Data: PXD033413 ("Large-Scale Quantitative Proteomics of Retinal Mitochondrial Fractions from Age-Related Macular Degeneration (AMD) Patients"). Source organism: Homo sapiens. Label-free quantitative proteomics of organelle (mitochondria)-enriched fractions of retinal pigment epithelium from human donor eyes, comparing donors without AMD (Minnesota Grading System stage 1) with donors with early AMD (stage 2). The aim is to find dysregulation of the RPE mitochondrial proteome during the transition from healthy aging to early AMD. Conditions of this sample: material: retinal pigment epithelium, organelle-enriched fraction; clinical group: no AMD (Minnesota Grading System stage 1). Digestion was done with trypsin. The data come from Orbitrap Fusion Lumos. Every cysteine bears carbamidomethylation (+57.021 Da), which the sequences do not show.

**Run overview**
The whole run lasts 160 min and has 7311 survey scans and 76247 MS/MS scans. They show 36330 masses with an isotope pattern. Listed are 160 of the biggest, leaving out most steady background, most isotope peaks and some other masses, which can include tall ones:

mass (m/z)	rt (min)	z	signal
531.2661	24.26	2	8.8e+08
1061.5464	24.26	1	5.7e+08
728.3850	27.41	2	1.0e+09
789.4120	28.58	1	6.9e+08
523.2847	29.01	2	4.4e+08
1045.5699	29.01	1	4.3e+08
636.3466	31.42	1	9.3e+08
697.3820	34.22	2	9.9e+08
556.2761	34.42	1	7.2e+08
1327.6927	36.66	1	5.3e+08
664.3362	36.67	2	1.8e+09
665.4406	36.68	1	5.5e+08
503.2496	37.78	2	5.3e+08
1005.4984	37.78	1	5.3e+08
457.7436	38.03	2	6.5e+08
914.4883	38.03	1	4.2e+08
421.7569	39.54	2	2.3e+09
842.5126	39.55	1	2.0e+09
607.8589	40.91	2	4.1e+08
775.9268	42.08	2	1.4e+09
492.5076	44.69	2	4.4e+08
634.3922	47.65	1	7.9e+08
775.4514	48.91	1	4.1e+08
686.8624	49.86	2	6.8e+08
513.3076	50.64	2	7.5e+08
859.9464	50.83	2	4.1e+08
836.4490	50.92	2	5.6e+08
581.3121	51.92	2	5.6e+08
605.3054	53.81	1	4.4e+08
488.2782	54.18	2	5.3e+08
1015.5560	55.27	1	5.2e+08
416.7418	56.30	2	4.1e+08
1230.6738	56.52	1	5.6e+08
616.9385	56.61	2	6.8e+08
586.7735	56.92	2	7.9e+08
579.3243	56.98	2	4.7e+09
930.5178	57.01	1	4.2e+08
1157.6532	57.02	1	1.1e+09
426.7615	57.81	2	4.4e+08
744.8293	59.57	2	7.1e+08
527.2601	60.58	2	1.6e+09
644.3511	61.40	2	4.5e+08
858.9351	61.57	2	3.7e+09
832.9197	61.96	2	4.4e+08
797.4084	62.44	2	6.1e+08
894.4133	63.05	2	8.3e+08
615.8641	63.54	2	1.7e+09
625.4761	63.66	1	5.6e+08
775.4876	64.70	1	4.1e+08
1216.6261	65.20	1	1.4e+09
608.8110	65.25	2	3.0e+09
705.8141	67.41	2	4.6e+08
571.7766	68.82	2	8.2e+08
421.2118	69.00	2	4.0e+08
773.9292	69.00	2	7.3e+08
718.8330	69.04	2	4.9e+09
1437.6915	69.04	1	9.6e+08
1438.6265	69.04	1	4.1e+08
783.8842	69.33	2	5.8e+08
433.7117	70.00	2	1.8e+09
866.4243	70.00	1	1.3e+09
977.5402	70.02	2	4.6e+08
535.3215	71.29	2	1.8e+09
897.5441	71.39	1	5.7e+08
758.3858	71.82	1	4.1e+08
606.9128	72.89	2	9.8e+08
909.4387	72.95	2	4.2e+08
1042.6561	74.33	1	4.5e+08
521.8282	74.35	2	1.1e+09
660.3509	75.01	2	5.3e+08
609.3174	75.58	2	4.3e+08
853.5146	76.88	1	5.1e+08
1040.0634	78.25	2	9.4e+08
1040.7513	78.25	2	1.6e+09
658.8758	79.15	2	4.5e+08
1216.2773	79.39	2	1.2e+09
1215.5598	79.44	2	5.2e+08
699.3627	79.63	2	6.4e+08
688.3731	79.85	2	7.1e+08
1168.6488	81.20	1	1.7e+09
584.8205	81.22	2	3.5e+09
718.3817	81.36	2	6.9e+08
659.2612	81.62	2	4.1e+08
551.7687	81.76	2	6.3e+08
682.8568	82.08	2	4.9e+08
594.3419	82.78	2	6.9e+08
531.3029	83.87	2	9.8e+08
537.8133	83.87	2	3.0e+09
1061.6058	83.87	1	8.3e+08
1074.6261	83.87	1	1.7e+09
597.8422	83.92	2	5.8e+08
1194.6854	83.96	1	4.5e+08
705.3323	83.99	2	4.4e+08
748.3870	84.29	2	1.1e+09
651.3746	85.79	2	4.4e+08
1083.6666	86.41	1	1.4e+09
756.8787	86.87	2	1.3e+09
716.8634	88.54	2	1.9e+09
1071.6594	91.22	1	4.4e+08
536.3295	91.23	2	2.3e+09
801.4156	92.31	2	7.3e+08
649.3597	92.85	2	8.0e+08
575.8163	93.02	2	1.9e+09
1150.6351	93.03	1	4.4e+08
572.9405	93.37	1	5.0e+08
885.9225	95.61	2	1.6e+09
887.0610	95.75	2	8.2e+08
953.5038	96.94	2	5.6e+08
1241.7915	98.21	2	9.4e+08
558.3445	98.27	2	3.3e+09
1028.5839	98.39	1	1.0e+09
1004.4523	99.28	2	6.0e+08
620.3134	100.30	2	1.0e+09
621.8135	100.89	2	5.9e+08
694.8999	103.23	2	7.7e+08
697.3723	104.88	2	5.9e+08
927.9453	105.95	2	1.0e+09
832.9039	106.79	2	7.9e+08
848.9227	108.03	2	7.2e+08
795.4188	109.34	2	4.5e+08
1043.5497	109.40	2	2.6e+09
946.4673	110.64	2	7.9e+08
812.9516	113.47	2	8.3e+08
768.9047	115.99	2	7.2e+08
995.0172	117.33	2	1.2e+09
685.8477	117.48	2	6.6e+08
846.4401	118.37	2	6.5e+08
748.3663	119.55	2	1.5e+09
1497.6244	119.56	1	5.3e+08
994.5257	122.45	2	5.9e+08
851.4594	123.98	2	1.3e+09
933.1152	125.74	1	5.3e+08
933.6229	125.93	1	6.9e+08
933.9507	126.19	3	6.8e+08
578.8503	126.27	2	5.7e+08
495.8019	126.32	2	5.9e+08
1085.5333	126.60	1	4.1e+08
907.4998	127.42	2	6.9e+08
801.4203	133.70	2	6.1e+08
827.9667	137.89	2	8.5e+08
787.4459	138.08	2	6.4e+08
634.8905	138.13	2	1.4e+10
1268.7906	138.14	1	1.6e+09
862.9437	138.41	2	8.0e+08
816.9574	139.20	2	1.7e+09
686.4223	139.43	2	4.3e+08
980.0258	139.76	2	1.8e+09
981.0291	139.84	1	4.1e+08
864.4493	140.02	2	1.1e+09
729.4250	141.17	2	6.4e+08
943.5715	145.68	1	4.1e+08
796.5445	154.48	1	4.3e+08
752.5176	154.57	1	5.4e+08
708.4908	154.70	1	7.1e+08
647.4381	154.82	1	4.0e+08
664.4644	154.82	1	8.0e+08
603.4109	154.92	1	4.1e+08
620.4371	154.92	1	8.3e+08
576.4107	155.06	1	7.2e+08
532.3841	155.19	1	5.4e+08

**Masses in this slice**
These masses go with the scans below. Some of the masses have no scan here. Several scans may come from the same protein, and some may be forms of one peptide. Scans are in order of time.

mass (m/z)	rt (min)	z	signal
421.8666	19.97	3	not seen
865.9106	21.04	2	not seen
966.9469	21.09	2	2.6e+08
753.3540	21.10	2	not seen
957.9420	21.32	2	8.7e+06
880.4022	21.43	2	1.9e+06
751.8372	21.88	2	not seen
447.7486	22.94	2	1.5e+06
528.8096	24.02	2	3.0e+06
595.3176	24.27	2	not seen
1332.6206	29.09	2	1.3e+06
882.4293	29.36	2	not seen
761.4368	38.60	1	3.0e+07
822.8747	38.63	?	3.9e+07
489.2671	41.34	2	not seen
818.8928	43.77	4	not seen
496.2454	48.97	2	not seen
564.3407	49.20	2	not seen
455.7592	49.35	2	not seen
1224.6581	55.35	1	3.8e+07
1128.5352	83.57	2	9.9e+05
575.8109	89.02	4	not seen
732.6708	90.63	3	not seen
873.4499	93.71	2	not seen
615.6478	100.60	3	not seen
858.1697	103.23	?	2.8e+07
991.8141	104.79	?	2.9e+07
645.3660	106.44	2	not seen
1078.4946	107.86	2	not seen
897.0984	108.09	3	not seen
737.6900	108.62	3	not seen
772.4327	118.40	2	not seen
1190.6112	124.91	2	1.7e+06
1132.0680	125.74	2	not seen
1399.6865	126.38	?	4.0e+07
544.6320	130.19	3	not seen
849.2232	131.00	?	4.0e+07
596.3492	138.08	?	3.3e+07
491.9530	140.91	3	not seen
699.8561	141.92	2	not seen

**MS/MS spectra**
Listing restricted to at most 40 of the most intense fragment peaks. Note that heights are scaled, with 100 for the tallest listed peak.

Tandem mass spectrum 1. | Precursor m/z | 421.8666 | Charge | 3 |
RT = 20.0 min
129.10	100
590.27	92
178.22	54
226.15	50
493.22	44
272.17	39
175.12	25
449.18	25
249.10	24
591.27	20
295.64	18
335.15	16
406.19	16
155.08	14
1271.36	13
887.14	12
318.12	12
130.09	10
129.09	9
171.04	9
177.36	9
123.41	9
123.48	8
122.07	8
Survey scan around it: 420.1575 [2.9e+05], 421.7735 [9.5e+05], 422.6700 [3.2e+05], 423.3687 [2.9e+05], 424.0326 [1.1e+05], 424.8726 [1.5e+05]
Ranking:
1. (pyro)-QAEHPKPSACR | secure
From: Cyclin-dependent kinase inhibitor 1B (CDKN1B, P46527)
Matched peaks: 590.27 (y5), 226.15 (int(PK)), 493.22 (y4), 175.12 (y1), 449.18 (b4), 295.64 (y5(2+)), 335.15 (y2), 406.19 (y3), 155.08 (a2), 318.12 (y2-NH3)

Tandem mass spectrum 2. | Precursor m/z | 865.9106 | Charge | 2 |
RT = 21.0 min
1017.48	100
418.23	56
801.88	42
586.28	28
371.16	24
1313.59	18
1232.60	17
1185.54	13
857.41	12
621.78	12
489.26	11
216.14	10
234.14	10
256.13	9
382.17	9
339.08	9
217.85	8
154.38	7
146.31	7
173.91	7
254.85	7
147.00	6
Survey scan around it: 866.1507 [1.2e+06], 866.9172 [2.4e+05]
Ranking:
1. GAPASDSKPGSSEAAPSSK | probable
From: Brain acid soluble protein 1 (BASP1, P80723)
Matched peaks: 1017.48 (y11), 418.23 (y4), 801.88 (y17(2+)), 586.28 (int(PASDSK)), 371.16 (int(PASD)), 1313.59 (b15), 1232.60 (y13), 857.41 (p-NH3(2+)), 621.78 (b14(2+)), 489.26 (y5), 216.14 (y2-H2O), 234.14 (y2), 256.13 (int(PAS))

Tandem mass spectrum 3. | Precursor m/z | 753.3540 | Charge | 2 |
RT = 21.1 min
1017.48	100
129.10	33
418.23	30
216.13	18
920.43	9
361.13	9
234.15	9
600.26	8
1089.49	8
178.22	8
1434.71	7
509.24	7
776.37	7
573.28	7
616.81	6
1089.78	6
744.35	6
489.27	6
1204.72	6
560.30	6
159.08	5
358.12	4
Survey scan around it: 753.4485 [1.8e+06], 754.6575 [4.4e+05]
Relative to scan 2, the neutral mass is about 225.11 Da lighter. Recurring here: that scan's y2, y4, y5 and y11.
Ranking:
1. ASDSKPGSSEAAPSSK | secure
From: Brain acid soluble protein 1 (BASP1, P80723)
Matched peaks: 1017.48 (y11), 129.10 (y1-H2O), 418.23 (y4), 216.13 (y2-H2O), 920.43 (y10), 361.13 (b4), 234.15 (y2), 509.24 (y11(2+)), 776.37 (y8), 573.28 (y12(2+)), 616.81 (y13(2+)), 744.35 (p-H2O(2+)), 489.27 (y5), 560.30 (y6), 159.08 (b2)

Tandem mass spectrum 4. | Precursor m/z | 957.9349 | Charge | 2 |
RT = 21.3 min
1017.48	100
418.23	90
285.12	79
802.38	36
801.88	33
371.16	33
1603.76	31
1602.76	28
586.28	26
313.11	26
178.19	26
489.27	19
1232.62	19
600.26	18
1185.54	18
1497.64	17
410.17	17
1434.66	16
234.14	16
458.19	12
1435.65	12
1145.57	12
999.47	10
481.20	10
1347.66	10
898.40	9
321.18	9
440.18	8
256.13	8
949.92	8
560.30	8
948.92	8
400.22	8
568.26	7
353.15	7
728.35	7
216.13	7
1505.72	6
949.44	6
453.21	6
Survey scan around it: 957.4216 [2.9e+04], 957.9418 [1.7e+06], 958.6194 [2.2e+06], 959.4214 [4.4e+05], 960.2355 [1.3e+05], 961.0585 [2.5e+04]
Against scan 2, the neutral mass is about 184.05 Da heavier. Shared peaks include that scan's y2, y4, y5, y11, y13 and y17(2+). Moved by the same mass: scan 2's b15 to 1497.64 (b17 here).
Ranking:
1. SD(-h2o)GAPASDSKPGSSEAAPSSK | favoured
2. S(-h2o)DGAPASDSKPGSSEAAPSSK | outside chance
These differ only in where the modification sits.
From: Brain acid soluble protein 1 (BASP1, P80723)
Matched peaks for the first candidate: 1017.48 (y11), 418.23 (y4), 285.12 (a4), 802.38 (y17(2+) 13C), 801.88 (y17(2+)), 371.16 (int(PASD)), 1603.76 (y17 13C), 1602.76 (y17), 586.28 (int(PASDSK)), 313.11 (b4), 489.27 (y5), 1232.62 (y13), 1497.64 (b17), 410.17 (b5), 1434.66 (y15), 234.14 (y2), 458.19 (int(PASDS)), 1145.57 (y12), 999.47 (y11-H2O), 481.20 (b6), 1347.66 (y14), 898.40 (b10), 321.18 (y3), 256.13 (int(PAS)), 560.30 (y6), 948.92 (p-H2O(2+)), 400.22 (y4-H2O), 216.13 (y2-H2O), 1505.72 (y16), 949.44 (p-NH3(2+)), 453.21 (a6)

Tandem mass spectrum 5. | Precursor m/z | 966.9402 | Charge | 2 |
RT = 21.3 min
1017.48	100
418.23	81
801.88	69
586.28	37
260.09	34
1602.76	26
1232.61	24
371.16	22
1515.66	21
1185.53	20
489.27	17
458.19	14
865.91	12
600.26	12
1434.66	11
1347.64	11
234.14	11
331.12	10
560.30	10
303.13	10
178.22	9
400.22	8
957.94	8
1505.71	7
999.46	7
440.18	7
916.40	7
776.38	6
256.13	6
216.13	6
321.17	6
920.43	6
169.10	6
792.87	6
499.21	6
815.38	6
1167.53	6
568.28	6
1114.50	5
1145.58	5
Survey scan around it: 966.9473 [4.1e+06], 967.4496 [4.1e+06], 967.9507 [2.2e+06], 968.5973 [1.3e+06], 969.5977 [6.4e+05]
Compared with scan 2, the neutral mass is about 202.06 Da heavier. Shared peaks include that scan's y2, y4, y5, y11, y13 and y17(2+). Shifted by that mass: that scan's b15 to 1515.66 (b17 here).
Ranking:
1. SDGAPASDSKPGSSEAAPSSK | secure
From: Brain acid soluble protein 1 (BASP1, P80723)
Matched peaks: 1017.48 (y11), 418.23 (y4), 801.88 (y17(2+)), 586.28 (int(PASDSK)), 260.09 (b3), 1602.76 (y17), 1232.61 (y13), 371.16 (int(PASD)), 1515.66 (b17), 489.27 (y5), 458.19 (int(PASDS)), 865.91 (y19(2+)), 1434.66 (y15), 1347.64 (y14), 234.14 (y2), 331.12 (b4), 560.30 (y6), 303.13 (a4), 400.22 (y4-H2O), 957.94 (p-H2O(2+)), 1505.71 (y16), 999.46 (y11-H2O), 916.40 (b10), 776.38 (y8), 256.13 (int(PAS)), 216.13 (y2-H2O), 321.17 (y3), 920.43 (y10), 169.10 (int(AP)), 792.87 (y17-H2O(2+)), 499.21 (b6), 1145.58 (y12)

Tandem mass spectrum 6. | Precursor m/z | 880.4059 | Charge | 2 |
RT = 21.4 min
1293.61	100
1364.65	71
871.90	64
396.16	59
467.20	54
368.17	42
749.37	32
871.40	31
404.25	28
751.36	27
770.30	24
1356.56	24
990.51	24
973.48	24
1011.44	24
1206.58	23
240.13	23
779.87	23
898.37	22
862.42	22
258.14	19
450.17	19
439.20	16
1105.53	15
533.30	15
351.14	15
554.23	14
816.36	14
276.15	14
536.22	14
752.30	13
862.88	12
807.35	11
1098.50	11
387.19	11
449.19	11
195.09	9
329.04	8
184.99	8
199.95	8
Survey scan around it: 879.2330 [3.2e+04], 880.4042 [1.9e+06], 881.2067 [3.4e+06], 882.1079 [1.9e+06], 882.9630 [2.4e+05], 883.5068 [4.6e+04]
Ranking:
1. SNGHASTDQLSEEKEK | secure
From: Ras-related protein Rab-27A (RAB27A, P51159)
Matched peaks: 1293.61 (y11), 1364.65 (y12), 871.90 (p-NH3(2+)), 396.16 (b4), 467.20 (b5), 368.17 (a4), 749.37 (y6), 871.40 (p-H2O(2+)), 404.25 (y3), 751.36 (y13(2+)), 770.30 (b8), 1356.56 (b13), 990.51 (y8), 973.48 (y8-NH3), 1011.44 (b10), 1206.58 (y10), 779.87 (y14(2+)), 898.37 (b9), 258.14 (y2-H2O), 450.17 (b5-NH3), 439.20 (a5), 1105.53 (y9), 533.30 (y4), 554.23 (b6), 276.15 (y2), 536.22 (b6-H2O), 752.30 (b8-H2O), 807.35 (b15(2+)), 387.19 (int(EEK)), 449.19 (b5-H2O), 195.09 (int(GH))

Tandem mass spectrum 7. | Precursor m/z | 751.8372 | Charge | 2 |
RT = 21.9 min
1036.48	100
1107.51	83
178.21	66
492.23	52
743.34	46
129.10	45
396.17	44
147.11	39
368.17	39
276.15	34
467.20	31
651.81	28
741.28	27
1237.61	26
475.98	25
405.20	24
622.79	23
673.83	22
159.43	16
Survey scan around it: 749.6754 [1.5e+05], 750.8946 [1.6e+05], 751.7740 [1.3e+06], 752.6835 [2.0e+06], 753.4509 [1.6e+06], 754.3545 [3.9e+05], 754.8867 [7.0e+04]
Compared with scan 6, the neutral mass is about 257.14 Da lighter. Recurring here: scan 6's b4, b5 and y2. Shifted by that mass, divided by the ion's charge: that scan's y3 to 147.11 (y1 here), y6 to 492.23 (y4 here), y11 to 1036.48 (y9 here), y12 to 1107.51 (y10 here), y13(2+) to 622.79 (y11(2+) here).
Ranking:
1. SNGHASTDQLSEEK | secure
From: Ras-related protein Rab-27A (RAB27A, P51159)
Matched peaks: 1036.48 (y9), 1107.51 (y10), 492.23 (y4), 743.34 (p-NH3(2+)), 129.10 (y1-H2O), 396.17 (b4), 147.11 (y1), 368.17 (a4), 276.15 (y2), 467.20 (b5), 405.20 (y3), 622.79 (y11(2+))

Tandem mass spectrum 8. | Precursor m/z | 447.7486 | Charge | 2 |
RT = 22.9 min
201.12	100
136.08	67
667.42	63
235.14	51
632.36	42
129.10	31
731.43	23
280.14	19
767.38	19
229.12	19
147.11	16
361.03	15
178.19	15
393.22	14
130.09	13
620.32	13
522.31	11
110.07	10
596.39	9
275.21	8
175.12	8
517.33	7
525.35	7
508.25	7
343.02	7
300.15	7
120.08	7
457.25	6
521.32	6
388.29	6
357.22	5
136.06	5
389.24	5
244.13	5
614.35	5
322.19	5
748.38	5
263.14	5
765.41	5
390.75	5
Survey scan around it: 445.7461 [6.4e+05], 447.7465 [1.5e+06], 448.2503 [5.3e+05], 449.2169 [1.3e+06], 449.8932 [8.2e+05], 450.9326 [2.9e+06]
Ranking:
1. YVDKLEK | secure
From: Ubiquitin carboxyl-terminal hydrolase 5 (USP5, P45974)
Matched peaks: 136.08 (imm Y), 235.14 (a2), 632.36 (y5), 129.10 (y1-H2O), 731.43 (y6), 147.11 (y1), 130.09 (y1-NH3), 517.33 (y4), 357.22 (y6-H2O(2+)), 389.24 (y3), 614.35 (y5-H2O), 748.38 (b6), 263.14 (b2)

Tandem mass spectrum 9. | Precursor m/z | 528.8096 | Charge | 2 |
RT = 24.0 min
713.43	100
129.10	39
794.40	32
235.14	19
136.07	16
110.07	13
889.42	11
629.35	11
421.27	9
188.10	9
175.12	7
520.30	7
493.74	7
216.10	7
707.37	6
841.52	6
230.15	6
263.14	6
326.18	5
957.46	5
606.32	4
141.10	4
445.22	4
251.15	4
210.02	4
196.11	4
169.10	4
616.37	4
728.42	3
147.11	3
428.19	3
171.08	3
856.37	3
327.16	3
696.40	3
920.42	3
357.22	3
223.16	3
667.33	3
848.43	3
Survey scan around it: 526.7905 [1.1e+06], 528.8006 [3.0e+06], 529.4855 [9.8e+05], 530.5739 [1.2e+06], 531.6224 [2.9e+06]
Ranking:
1. NTKPLLQSR | secure
From: AP-3 complex subunit beta-1 (AP3B1, O00203) (or a close relative)
Matched peaks: 713.43 (y6), 421.27 (y7(2+)), 188.10 (a2), 175.12 (y1), 520.30 (p-NH3(2+)), 216.10 (b2), 841.52 (y7), 230.15 (int(TK)), 326.18 (b3-H2O), 616.37 (y5), 327.16 (b3-NH3), 696.40 (y6-NH3), 357.22 (y6(2+))

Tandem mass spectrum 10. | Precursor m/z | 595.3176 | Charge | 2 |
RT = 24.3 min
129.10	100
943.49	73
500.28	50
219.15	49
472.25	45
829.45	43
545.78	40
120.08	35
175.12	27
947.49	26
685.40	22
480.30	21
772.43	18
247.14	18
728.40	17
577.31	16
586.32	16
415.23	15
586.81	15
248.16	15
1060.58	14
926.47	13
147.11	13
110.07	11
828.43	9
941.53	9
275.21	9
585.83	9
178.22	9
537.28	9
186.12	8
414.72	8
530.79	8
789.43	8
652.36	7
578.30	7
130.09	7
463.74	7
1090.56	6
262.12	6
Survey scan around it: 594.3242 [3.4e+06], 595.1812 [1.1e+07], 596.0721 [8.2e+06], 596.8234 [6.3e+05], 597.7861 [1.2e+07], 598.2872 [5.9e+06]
Ranking:
1. VFNGSGKPIDR | secure
From: V-type proton ATPase subunit B, brain isoform (ATP6V1B2, P21281)
Matched peaks: 943.49 (y9), 500.28 (y4), 219.15 (a2), 472.25 (y9(2+)), 829.45 (y8), 545.78 (y10(2+)), 120.08 (imm F), 175.12 (y1), 685.40 (y6), 772.43 (y7), 247.14 (b2), 415.23 (y8(2+)), 926.47 (y9-NH3), 537.28 (y10-NH3(2+)), 186.12 (int(GK)), 463.74 (y9-NH3(2+)), 1090.56 (y10), 262.12 (int(FN))

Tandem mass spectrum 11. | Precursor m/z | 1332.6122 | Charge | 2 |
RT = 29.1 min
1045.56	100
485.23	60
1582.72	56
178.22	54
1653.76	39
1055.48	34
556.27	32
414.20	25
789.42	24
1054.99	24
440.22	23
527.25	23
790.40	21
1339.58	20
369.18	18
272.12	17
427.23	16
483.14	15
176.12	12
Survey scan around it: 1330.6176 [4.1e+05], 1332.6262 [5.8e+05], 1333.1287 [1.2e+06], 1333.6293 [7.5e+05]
Ranking:
1. AAEAAAAPAESAAPAAGEEPS(fo)KEEGEPK | outside chance
From: Brain acid soluble protein 1 (BASP1, P80723), if the peptide is right
Matched peaks: 485.23 (b6), 1582.72 (y15), 1653.76 (y16), 556.27 (b7), 414.20 (b5), 1054.99 (y21(2+)), 369.18 (int(APAE)), 272.12 (b3)

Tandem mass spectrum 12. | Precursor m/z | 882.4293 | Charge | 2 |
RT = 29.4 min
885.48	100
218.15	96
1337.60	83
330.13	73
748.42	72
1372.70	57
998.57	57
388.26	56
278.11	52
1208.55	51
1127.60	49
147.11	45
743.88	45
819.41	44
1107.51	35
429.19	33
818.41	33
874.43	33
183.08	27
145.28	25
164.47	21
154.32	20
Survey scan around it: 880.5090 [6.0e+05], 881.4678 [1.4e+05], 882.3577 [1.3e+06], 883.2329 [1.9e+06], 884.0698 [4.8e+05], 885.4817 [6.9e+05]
Ranking:
1. YNNGSTELHSSSVGLAK | secure
From: Phosphorylase b kinase regulatory subunit beta (PHKB, Q93100)
Matched peaks: 885.48 (y9), 218.15 (y2), 748.42 (y8), 1372.70 (y14), 998.57 (y10), 388.26 (y4), 278.11 (b2), 1127.60 (y11), 147.11 (y1), 743.88 (y15(2+))

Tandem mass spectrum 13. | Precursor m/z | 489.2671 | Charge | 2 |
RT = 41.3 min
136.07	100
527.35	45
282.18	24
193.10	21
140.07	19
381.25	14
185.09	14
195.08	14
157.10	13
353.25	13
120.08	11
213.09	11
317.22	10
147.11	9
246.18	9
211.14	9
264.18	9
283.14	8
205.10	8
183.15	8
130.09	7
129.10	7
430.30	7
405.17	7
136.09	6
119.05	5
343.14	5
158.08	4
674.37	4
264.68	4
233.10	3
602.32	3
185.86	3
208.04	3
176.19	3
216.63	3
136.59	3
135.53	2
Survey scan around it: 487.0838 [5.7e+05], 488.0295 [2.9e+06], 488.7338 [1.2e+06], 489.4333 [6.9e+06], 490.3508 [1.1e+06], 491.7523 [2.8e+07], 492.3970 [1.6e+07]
Ranking:
1. ETGYPLAVK | secure
From: Ubiquitin carboxyl-terminal hydrolase 5 (USP5, P45974)
Matched peaks: 136.07 (imm Y), 527.35 (y5), 282.18 (int(PLA)), 381.25 (int(PLAV)), 213.09 (b2-H2O), 317.22 (y3), 147.11 (y1), 246.18 (y2), 211.14 (int(PL)), 264.18 (y5(2+)), 183.15 (int(PL-CO)), 130.09 (y1-NH3), 129.10 (y1-H2O), 430.30 (y4)

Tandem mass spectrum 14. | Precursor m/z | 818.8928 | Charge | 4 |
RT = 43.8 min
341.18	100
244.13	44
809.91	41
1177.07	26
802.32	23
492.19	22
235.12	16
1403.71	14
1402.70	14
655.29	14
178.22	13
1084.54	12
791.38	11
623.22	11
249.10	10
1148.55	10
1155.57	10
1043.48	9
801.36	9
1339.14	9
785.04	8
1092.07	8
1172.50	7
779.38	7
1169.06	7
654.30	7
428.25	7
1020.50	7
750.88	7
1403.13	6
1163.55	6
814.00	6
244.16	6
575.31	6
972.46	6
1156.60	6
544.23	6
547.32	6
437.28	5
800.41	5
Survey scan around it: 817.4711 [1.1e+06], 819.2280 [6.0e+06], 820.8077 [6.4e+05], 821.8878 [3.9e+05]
Ranking:
1. (pyro)-QHQDMPAPRPPGPRPAPPQQEGPPEQQPPQ | uncertain
From: Protein sel-1 homolog 1 (SEL1L, Q9UBV2), if the peptide is right
Matched peaks: 341.18 (y3), 244.13 (y2), 1177.07 (b22(2+)), 492.19 (b4), 623.22 (b5), 249.10 (b2), 1148.55 (b21(2+)), 785.04 (b22(3+))

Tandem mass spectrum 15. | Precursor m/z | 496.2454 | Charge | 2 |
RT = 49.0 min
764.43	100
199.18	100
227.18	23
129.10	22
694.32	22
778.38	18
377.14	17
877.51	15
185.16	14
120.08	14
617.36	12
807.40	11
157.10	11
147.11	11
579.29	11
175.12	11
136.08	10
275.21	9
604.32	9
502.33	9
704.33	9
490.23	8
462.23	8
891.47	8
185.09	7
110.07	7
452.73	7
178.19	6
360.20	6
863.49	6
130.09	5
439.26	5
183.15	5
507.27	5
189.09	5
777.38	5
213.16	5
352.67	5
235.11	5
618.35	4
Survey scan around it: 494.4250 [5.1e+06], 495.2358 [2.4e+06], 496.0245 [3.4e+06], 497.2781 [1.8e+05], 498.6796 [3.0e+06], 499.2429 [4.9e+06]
Ranking:
1. SPLDMVSSR | probable
From: KICSTOR complex protein SZT2 (SZT2, Q5T011)
Matched peaks: 694.32 (y6), 807.40 (y7), 157.10 (a2), 579.29 (y5), 175.12 (y1), 185.09 (b2), 452.73 (y8(2+))

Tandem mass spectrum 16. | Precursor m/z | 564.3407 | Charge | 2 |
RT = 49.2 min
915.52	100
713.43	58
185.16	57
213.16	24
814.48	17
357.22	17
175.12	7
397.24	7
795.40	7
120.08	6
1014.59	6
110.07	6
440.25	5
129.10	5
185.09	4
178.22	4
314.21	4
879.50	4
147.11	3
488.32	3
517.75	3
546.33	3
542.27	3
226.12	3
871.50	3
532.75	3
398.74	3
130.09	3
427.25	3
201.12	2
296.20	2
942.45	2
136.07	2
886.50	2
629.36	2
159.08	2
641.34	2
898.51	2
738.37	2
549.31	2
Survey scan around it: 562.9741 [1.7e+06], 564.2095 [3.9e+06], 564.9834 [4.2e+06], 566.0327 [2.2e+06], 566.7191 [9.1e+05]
Ranking:
1. IVTTPQTVLR | secure
From: Large ribosomal subunit protein bL21m (MRPL21, Q7Z2W9)
Matched peaks: 915.52 (y8), 713.43 (y6), 185.16 (a2), 213.16 (b2), 814.48 (y7), 357.22 (y6(2+)), 175.12 (y1), 397.24 (b4-H2O), 1014.59 (y9), 314.21 (b3), 488.32 (y4), 226.12 (int(PQ)), 398.74 (y7-H2O(2+)), 201.12 (int(VT)), 296.20 (b3-H2O)

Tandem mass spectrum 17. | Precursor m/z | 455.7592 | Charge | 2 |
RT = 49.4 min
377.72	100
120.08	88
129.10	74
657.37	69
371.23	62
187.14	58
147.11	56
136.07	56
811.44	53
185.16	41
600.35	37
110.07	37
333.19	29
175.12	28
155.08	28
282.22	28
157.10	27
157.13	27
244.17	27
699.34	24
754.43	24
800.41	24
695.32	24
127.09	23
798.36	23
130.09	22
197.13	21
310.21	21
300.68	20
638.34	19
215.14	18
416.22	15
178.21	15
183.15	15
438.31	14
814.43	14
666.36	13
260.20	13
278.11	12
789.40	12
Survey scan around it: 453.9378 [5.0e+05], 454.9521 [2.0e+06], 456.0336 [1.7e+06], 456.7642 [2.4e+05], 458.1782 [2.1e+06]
Ranking:
1. VGPGPGIWK | secure
From: KICSTOR complex protein SZT2 (SZT2, Q5T011)
Matched peaks: 377.72 (y7(2+)), 129.10 (a2), 657.37 (y6), 147.11 (y1), 811.44 (y8), 600.35 (y5), 333.19 (y2), 157.10 (b2), 754.43 (y7), 130.09 (y1-NH3), 300.68 (y5(2+))

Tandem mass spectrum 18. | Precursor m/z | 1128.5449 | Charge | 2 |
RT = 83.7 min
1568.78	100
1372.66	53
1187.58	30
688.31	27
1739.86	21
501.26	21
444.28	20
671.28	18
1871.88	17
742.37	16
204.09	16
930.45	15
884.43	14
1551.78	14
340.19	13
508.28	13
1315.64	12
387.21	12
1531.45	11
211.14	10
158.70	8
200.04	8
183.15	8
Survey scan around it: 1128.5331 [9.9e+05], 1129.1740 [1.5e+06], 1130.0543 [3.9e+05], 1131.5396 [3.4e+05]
Ranking:
1. KAADMGNPVGQSGLGMAYLYGR | probable
From: Protein sel-1 homolog 1 (SEL1L, Q9UBV2)
Matched peaks: 1568.78 (y15), 1372.66 (y13), 1187.58 (y11), 688.31 (b7), 671.28 (b7-NH3), 930.45 (y8), 884.43 (b9), 508.28 (y4), 1315.64 (y12)

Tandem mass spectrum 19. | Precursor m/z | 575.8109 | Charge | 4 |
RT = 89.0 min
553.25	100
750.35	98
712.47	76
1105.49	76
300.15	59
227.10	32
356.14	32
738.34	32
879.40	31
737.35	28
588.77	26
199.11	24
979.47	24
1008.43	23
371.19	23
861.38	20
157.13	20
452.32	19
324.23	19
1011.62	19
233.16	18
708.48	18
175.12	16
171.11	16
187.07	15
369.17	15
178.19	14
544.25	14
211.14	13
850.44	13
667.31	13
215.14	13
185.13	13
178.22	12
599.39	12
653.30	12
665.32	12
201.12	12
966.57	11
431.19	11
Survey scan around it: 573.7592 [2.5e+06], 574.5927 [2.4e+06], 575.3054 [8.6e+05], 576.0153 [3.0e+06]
Ranking:
1. FLKPLLIGELAPEEPSQD(-h2o)HGK | favoured
2. FLKPLLIGELAPEEPS(-h2o)QDHGK | outside chance
These differ only in where the modification sits.
From: Acyl-CoA 6-desaturase (FADS2, O95864)
Matched peaks for the first candidate: 553.25 (y10(2+)), 750.35 (y7), 712.47 (b6), 1105.49 (y10), 300.15 (int(IGE)), 227.10 (int(PE)), 356.14 (int(PEE)), 738.34 (y14(2+)), 879.40 (y8), 588.77 (y11(2+)), 199.11 (int(PE-CO)), 1008.43 (y9), 371.19 (int(GELA)), 861.38 (y8-H2O), 157.13 (int(LA-CO)), 452.32 (int(LKPL)), 324.23 (int(PLL)), 1011.62 (b9), 233.16 (a2), 171.11 (int(IG)), 187.07 (int(GE)), 369.17 (y10(3+)), 544.25 (y10-H2O(2+)), 211.14 (int(PL)), 185.13 (int(LA)), 599.39 (b5), 653.30 (y6), 431.19 (y8-H2O(2+))

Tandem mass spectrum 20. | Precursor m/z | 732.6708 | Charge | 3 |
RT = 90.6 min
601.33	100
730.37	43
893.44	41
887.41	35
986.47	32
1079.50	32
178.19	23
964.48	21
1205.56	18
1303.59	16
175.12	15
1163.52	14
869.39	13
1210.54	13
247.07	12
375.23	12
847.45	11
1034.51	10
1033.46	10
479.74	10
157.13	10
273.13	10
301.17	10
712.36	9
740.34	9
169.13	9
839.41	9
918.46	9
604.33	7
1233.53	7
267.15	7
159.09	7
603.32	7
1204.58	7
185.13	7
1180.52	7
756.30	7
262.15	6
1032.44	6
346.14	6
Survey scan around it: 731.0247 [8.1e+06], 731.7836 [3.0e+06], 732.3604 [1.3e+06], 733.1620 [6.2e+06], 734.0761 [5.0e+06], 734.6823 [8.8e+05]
Ranking:
1. FFD(-h2o)HSGTLVMDAYEPEISR | uncertain
2. FFDHSGT(-h2o)LVMDAYEPEISR | outside chance
3. FFDHS(-h2o)GTLVMDAYEPEISR | outside chance
These differ only in where the modification sits.
From: Signal peptidase complex subunit 2 (SPCS2, Q15005)
Matched peaks for the first candidate: 601.33 (y5), 730.37 (y6), 893.44 (y7), 887.41 (b8), 986.47 (b9), 1079.50 (y9), 964.48 (y8), 1303.59 (b12), 175.12 (y1), 869.39 (b8-H2O), 1210.54 (y10), 247.07 (int(MD)), 375.23 (y3), 301.17 (y5(2+)), 712.36 (y6-H2O), 267.15 (a2), 756.30 (b7-H2O), 262.15 (y2), 346.14 (int(VMD))

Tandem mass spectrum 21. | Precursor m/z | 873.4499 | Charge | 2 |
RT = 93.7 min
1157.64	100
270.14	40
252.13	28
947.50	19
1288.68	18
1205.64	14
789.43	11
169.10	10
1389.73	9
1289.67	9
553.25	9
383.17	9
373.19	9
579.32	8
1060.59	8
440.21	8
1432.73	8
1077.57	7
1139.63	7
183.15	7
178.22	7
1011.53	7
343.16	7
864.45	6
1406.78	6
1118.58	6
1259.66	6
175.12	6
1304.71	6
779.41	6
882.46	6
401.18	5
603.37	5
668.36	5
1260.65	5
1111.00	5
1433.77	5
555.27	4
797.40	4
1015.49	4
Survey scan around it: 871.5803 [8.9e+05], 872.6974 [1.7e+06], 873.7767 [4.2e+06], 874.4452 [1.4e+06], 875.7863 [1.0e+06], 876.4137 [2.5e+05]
Ranking:
1. STPATMPISAGELETLK | secure
From: KICSTOR complex protein SZT2 (SZT2, Q5T011)
Matched peaks: 1157.64 (y11), 270.14 (int(TPA)), 252.13 (int(TPA-H2O)), 947.50 (y9), 1288.68 (y12), 789.43 (y7), 169.10 (int(PA)), 1389.73 (y13), 579.32 (y11(2+)), 1060.59 (y10), 440.21 (b5-H2O), 1139.63 (y11-H2O), 864.45 (p-H2O(2+)), 779.41 (y15(2+)), 401.18 (int(PATM)), 603.37 (y5), 555.27 (int(PISAGE))

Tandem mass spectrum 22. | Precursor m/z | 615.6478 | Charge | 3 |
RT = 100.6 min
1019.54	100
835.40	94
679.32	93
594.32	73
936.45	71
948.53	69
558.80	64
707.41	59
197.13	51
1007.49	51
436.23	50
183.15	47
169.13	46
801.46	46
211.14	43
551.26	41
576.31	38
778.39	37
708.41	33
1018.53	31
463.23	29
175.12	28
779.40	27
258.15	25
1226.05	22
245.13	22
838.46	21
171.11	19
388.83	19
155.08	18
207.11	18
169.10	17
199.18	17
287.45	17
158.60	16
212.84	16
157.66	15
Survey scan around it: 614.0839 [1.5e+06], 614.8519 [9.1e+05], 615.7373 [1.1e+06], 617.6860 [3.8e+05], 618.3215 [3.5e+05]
Ranking:
1. PAGPGTLIMATGVQDFNR | secure
From: GRAM domain-containing protein 4 (GRAMD4, Q6IC98)
Matched peaks: 835.40 (y7), 679.32 (y5), 594.32 (b7), 936.45 (y8), 707.41 (b8), 1007.49 (y9), 436.23 (y3), 551.26 (y4), 576.31 (b7-H2O), 778.39 (y6), 463.23 (b6-H2O), 175.12 (y1), 258.15 (int(TGV)), 838.46 (b9), 155.08 (int(GP)), 169.10 (b2)

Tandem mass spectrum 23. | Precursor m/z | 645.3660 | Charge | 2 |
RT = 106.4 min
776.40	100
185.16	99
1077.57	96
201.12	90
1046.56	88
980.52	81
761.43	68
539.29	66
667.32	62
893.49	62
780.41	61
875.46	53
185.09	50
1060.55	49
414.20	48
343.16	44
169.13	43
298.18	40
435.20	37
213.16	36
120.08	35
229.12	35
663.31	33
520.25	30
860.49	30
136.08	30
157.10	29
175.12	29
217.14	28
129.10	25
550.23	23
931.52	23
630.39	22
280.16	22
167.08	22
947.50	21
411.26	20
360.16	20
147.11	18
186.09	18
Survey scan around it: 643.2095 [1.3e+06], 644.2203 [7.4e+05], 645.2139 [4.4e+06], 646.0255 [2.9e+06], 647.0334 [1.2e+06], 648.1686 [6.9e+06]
Ranking:
1. IVPSLLFNMQK | secure
From: Protein EFR3 homolog A (EFR3A, Q14156)
Matched peaks: 185.16 (a2), 1077.57 (y9), 980.52 (y8), 539.29 (y9(2+)), 667.32 (y5), 893.49 (y7), 780.41 (y6), 1060.55 (y9-NH3), 298.18 (int(PSL)), 213.16 (b2), 120.08 (imm F), 520.25 (y4), 129.10 (y1-H2O), 280.16 (int(PSL-H2O)), 411.26 (int(PSLL)), 147.11 (y1)
Probable second peptide in the scan: DINAVLIDMER (2+, m/z 644.83): 175.12 (y1), 229.12 (b2), 343.16 (b3), 414.20 (b4), 435.20 (y3), 550.23 (y4), 663.31 (y5), 776.40 (y6), 875.46 (y7)

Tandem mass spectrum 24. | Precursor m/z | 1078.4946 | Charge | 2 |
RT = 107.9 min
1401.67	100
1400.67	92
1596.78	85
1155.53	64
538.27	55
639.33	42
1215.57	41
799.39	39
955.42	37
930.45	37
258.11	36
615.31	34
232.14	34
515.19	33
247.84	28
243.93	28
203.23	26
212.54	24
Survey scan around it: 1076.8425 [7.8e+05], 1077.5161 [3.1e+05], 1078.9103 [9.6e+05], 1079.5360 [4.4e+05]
Ranking:
1. AADMGNPVGQS(fo)GLGMAYLYGR | uncertain
From: Protein sel-1 homolog 1 (SEL1L, Q9UBV2), if the peptide is right
Matched peaks: 1401.67 (y13 13C), 1400.67 (y13), 1596.78 (y15), 1215.57 (y11), 930.45 (y8), 258.11 (b3), 232.14 (y2)

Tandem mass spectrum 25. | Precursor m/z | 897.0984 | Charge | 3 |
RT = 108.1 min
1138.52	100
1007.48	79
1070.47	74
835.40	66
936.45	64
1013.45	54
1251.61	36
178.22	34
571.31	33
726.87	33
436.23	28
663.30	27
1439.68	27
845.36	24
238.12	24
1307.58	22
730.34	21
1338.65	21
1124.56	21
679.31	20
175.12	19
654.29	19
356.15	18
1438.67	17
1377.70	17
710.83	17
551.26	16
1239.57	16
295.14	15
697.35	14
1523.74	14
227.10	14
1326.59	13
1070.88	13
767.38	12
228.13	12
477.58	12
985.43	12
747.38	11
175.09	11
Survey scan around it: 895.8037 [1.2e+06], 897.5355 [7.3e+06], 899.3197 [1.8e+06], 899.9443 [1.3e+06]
Relative to scan 22, this peptide measures about 844.35 Da heavier. Shared peaks include that scan's y1, y3, y4, y5, y7, y8 and y9. Shifted by that mass: scan 22's b2 to 1013.45 (b9 here), b7 to 1438.67 (b14 here).
Ranking:
1. DSEELRDPAGPGTLIMATGVQDFNR | secure
From: GRAM domain-containing protein 4 (GRAMD4, Q6IC98)
Matched peaks: 1138.52 (y10), 1007.48 (y9), 1070.47 (b10), 835.40 (y7), 936.45 (y8), 1013.45 (b9), 1251.61 (y11), 436.23 (y3), 663.30 (b13(2+)), 1439.68 (b14 13C), 845.36 (b7), 1307.58 (b13-H2O), 730.34 (b6), 679.31 (y5), 175.12 (y1), 654.29 (b13-H2O(2+)), 1438.67 (b14), 710.83 (b14-H2O(2+)), 551.26 (y4), 767.38 (b15-H2O(2+)), 228.13 (int(VQ))

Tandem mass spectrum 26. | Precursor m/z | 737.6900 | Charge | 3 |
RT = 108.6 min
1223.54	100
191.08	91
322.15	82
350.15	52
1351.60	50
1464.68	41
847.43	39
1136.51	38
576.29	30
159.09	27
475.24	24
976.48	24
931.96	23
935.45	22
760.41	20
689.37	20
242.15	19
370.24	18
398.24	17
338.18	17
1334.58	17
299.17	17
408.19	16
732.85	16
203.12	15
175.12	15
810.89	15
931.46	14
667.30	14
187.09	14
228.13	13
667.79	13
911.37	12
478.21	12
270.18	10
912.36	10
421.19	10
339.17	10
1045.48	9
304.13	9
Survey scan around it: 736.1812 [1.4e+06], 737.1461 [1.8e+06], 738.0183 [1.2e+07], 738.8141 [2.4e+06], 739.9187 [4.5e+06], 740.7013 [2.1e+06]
Ranking:
1. YWAGIGVLQSCESALTHYR | secure
From: Protein sel-1 homolog 1 (SEL1L, Q9UBV2)
Matched peaks: 1223.54 (y10), 322.15 (a2), 350.15 (b2), 1351.60 (y11), 1464.68 (y12), 847.43 (y7), 1136.51 (y9), 576.29 (y4), 159.09 (imm W), 475.24 (y3), 976.48 (y8), 931.96 (y17(2+) 13C), 760.41 (y6), 689.37 (y5), 242.15 (int(LQ)), 398.24 (int(GVLQ)), 338.18 (y2), 1334.58 (y11-NH3), 299.17 (int(AGIG)), 732.85 (y12(2+)), 175.12 (y1), 810.89 (y14(2+)), 931.46 (y17(2+)), 667.30 (y11-H2O(2+)), 228.13 (int(GIG)), 667.79 (y11-NH3(2+)), 478.21 (b4), 270.18 (int(IGV)), 421.19 (b3)

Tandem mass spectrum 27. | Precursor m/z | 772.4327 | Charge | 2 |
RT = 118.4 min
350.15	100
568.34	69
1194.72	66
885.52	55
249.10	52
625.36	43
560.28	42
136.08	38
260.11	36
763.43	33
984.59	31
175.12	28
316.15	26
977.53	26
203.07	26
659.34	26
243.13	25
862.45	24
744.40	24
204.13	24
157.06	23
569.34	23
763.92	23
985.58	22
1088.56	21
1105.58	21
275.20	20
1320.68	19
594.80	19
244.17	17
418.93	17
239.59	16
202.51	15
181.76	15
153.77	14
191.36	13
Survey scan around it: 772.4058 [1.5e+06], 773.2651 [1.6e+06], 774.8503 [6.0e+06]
Ranking:
1. (pyro)-QHTPLVLFGPPGIGK | secure
From: NACHT domain- and WD repeat-containing protein 1 (NWD1, Q149M9)
Matched peaks: 350.15 (b3), 568.34 (y6), 1194.72 (y12), 885.52 (y9), 249.10 (b2), 625.36 (y7), 560.28 (b5), 763.43 (p-H2O(2+)), 984.59 (y10), 659.34 (b6), 204.13 (y2), 763.92 (p-NH3(2+))

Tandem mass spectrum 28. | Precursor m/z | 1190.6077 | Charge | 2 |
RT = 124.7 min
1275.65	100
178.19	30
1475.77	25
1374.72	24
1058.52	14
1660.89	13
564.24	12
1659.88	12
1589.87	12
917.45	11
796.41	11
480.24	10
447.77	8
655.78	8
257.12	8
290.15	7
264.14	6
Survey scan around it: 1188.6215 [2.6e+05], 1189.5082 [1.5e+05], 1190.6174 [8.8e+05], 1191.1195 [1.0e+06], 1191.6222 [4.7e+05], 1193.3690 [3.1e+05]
Ranking:
1. GSQ(deam)QYRALTVPELTQQVFDAK | uncertain
2. GSQQ(deam)YRALTVPELTQQVFDAK | uncertain
From: Tubulin beta chain (TUBB, P07437)
Matched peaks for the first candidate: 1275.65 (y11), 1475.77 (y13), 1374.72 (y12), 1660.89 (y15 13C), 1659.88 (y15), 480.24 (y4), 257.12 (int(QQ))

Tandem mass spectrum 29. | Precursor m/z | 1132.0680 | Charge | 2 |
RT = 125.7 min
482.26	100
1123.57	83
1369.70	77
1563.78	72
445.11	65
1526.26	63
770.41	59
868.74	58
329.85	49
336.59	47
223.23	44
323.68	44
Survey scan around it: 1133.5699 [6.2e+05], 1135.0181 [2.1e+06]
Ranking:
1. (pyro)-QVTLGAFGHEEEVISNPLSPR | uncertain
From: Phosphorylase b kinase regulatory subunit beta (PHKB, Q93100), if the peptide is right
Matched peaks: 482.26 (b5), 1123.57 (p-NH3(2+)), 1369.70 (y12), 1563.78 (y14), 770.41 (y7)

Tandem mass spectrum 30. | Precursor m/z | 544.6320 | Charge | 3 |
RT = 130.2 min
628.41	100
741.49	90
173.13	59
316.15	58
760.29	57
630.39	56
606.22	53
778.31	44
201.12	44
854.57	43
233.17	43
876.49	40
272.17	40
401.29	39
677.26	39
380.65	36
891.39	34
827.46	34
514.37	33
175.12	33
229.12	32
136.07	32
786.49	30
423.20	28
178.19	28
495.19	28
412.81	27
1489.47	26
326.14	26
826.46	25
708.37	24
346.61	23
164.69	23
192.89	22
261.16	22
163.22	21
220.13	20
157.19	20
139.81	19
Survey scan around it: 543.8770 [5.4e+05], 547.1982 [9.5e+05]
Ranking:
1. HD(-h2o)ADGQATLLNLLLR | uncertain
2. HDAD(-h2o)GQATLLNLLLR | uncertain
These differ only in where the modification sits.
From: 26S proteasome non-ATPase regulatory subunit 3 (PSMD3, O43242)
Matched peaks for the first candidate: 628.41 (y5), 741.49 (y6), 760.29 (b8-H2O), 606.22 (b6), 778.31 (b8), 854.57 (y7), 401.29 (y3), 677.26 (b7), 380.65 (b8-H2O(2+)), 891.39 (b9), 514.37 (y4), 175.12 (y1)

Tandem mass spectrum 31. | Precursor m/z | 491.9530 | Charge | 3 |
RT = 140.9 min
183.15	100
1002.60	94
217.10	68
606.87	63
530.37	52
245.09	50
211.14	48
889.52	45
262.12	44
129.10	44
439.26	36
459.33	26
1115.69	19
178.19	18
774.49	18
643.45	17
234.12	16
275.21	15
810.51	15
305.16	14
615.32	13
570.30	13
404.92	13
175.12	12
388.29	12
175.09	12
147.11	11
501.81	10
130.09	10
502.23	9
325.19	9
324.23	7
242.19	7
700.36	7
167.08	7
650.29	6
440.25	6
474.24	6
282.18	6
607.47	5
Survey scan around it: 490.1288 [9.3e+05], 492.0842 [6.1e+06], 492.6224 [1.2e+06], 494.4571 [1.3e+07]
Ranking:
1. FNPILDMLAALKK | secure
From: Phosphorylase b kinase regulatory subunit beta (PHKB, Q93100)
Matched peaks: 183.15 (int(PI-CO)), 1002.60 (y9), 606.87 (y11(2+)), 530.37 (y5), 245.09 (b2-NH3), 211.14 (int(PI)), 889.52 (y8), 262.12 (b2), 129.10 (y1-H2O), 439.26 (int(PILD)), 459.33 (y4), 1115.69 (y10), 774.49 (y7), 643.45 (y6), 234.12 (a2), 275.21 (y2), 570.30 (int(PILDM)), 404.92 (y11(3+)), 388.29 (y3), 147.11 (y1), 501.81 (y9(2+)), 130.09 (y1-NH3), 325.19 (int(NPI)), 324.23 (int(PIL)), 242.19 (int(LK)), 700.36 (b6)

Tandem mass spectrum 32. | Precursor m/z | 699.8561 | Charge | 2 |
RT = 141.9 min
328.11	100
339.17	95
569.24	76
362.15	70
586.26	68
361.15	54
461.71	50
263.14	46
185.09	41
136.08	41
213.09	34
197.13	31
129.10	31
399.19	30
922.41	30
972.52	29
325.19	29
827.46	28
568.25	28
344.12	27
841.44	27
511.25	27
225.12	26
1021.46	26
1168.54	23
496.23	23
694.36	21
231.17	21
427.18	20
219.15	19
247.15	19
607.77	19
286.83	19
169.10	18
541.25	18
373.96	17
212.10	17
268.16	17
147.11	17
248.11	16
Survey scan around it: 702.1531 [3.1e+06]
Ranking:
1. DPDVNMLHVFVL | secure
From: Acyl-CoA 6-desaturase (FADS2, O95864)
Matched peaks: 328.11 (b3), 461.71 (b8(2+)), 185.09 (a2), 213.09 (b2), 399.19 (a4), 922.41 (b8), 972.52 (y8), 511.25 (b9(2+)), 1168.54 (b10), 496.23 (int(NMLH)), 231.17 (y2), 427.18 (b4)

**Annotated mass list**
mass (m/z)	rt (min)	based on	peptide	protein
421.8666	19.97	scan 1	(pyro)-QAEHPKPSACR	CDKN1B
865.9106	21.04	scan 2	GAPASDSKPGSSEAAPSSK	BASP1
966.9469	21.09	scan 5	SDGAPASDSKPGSSEAAPSSK	BASP1
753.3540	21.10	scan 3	ASDSKPGSSEAAPSSK	BASP1
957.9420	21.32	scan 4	SD(-h2o)GAPASDSKPGSSEAAPSSK (site uncertain)	BASP1
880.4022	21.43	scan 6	SNGHASTDQLSEEKEK	RAB27A
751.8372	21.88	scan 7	SNGHASTDQLSEEK	RAB27A
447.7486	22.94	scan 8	YVDKLEK	USP5
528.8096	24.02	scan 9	NTKPLLQSR	AP3B1 (or a close relative)
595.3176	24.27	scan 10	VFNGSGKPIDR	ATP6V1B2
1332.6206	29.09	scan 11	AAEAAAAPAESAAPAAGEEPS(fo)KEEGEPK (only a guess)	BASP1, if the peptide is right
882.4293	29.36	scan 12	YNNGSTELHSSSVGLAK	PHKB
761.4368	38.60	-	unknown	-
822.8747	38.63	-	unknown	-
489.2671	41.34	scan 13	ETGYPLAVK	USP5
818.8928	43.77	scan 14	(pyro)-QHQDMPAPRPPGPRPAPPQQEGPPEQQPPQ (uncertain)	SEL1L, if the peptide is right
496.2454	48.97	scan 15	SPLDMVSSR	SZT2
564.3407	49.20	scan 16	IVTTPQTVLR	MRPL21
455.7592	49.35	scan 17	VGPGPGIWK	SZT2
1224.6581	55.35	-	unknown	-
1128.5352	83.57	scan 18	KAADMGNPVGQSGLGMAYLYGR	SEL1L
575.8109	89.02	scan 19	FLKPLLIGELAPEEPSQD(-h2o)HGK (site uncertain)	FADS2
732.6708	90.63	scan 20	FFD(-h2o)HSGTLVMDAYEPEISR (site uncertain)	SPCS2
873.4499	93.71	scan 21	STPATMPISAGELETLK	SZT2
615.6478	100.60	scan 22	PAGPGTLIMATGVQDFNR	GRAMD4
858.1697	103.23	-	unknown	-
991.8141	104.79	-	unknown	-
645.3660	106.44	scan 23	IVPSLLFNMQK	EFR3A
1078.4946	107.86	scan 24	AADMGNPVGQS(fo)GLGMAYLYGR (only a guess)	SEL1L, if the peptide is right
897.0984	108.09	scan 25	DSEELRDPAGPGTLIMATGVQDFNR	GRAMD4
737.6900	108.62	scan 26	YWAGIGVLQSCESALTHYR	SEL1L
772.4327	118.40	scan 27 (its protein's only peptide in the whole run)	(pyro)-QHTPLVLFGPPGIGK	NWD1 (rests on one peptide)
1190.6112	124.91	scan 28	GSQ(deam)QYRALTVPELTQQVFDAK (uncertain)	TUBB
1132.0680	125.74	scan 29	(pyro)-QVTLGAFGHEEEVISNPLSPR (uncertain)	PHKB, if the peptide is right
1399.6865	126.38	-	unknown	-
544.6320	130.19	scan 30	HD(-h2o)ADGQATLLNLLLR (site uncertain)	PSMD3
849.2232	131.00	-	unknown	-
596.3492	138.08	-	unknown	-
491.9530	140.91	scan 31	FNPILDMLAALKK	PHKB
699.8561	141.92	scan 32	DPDVNMLHVFVL	FADS2

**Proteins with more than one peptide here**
- Scans 2, 3, 4 and 5: 3 peptides of Brain acid soluble protein 1 (BASP1, P80723). These scans cover residues 164-184 of its 227 residues. Scan 11 may belong here too.
- Scans 6 and 7: 2 peptides of Ras-related protein Rab-27A (RAB27A, P51159). These scans cover residues 201-216 of its 221 residues.
- Scans 8 and 13: 2 peptides of Ubiquitin carboxyl-terminal hydrolase 5 (USP5, P45974). These scans cover residues 239-247 and 354-360 of its 858 residues.
- Scans 12 and 31: 2 peptides of Phosphorylase b kinase regulatory subunit beta (PHKB, Q93100). These scans cover residues 227-243 and 631-643 of its 1093 residues. Scan 29 may belong here too.
- Scans 15, 17 and 21: 3 peptides of KICSTOR complex protein SZT2 (SZT2, Q5T011). These scans cover residues 917-925, 2136-2144 and 2825-2841 of its 3432 residues.
- Scans 18 and 26: 2 peptides of Protein sel-1 homolog 1 (SEL1L, Q9UBV2). These scans cover residues 301-319 and 440-461 of its 794 residues. Scans 14 and 24 may belong here too.
- Scans 19 and 32: 2 peptides of Acyl-CoA 6-desaturase (FADS2, O95864). These scans cover residues 85-105 and 230-241 of its 444 residues.
- Scans 22 and 25: 2 peptides of GRAM domain-containing protein 4 (GRAMD4, Q6IC98). These scans cover residues 47-71 of its 578 residues.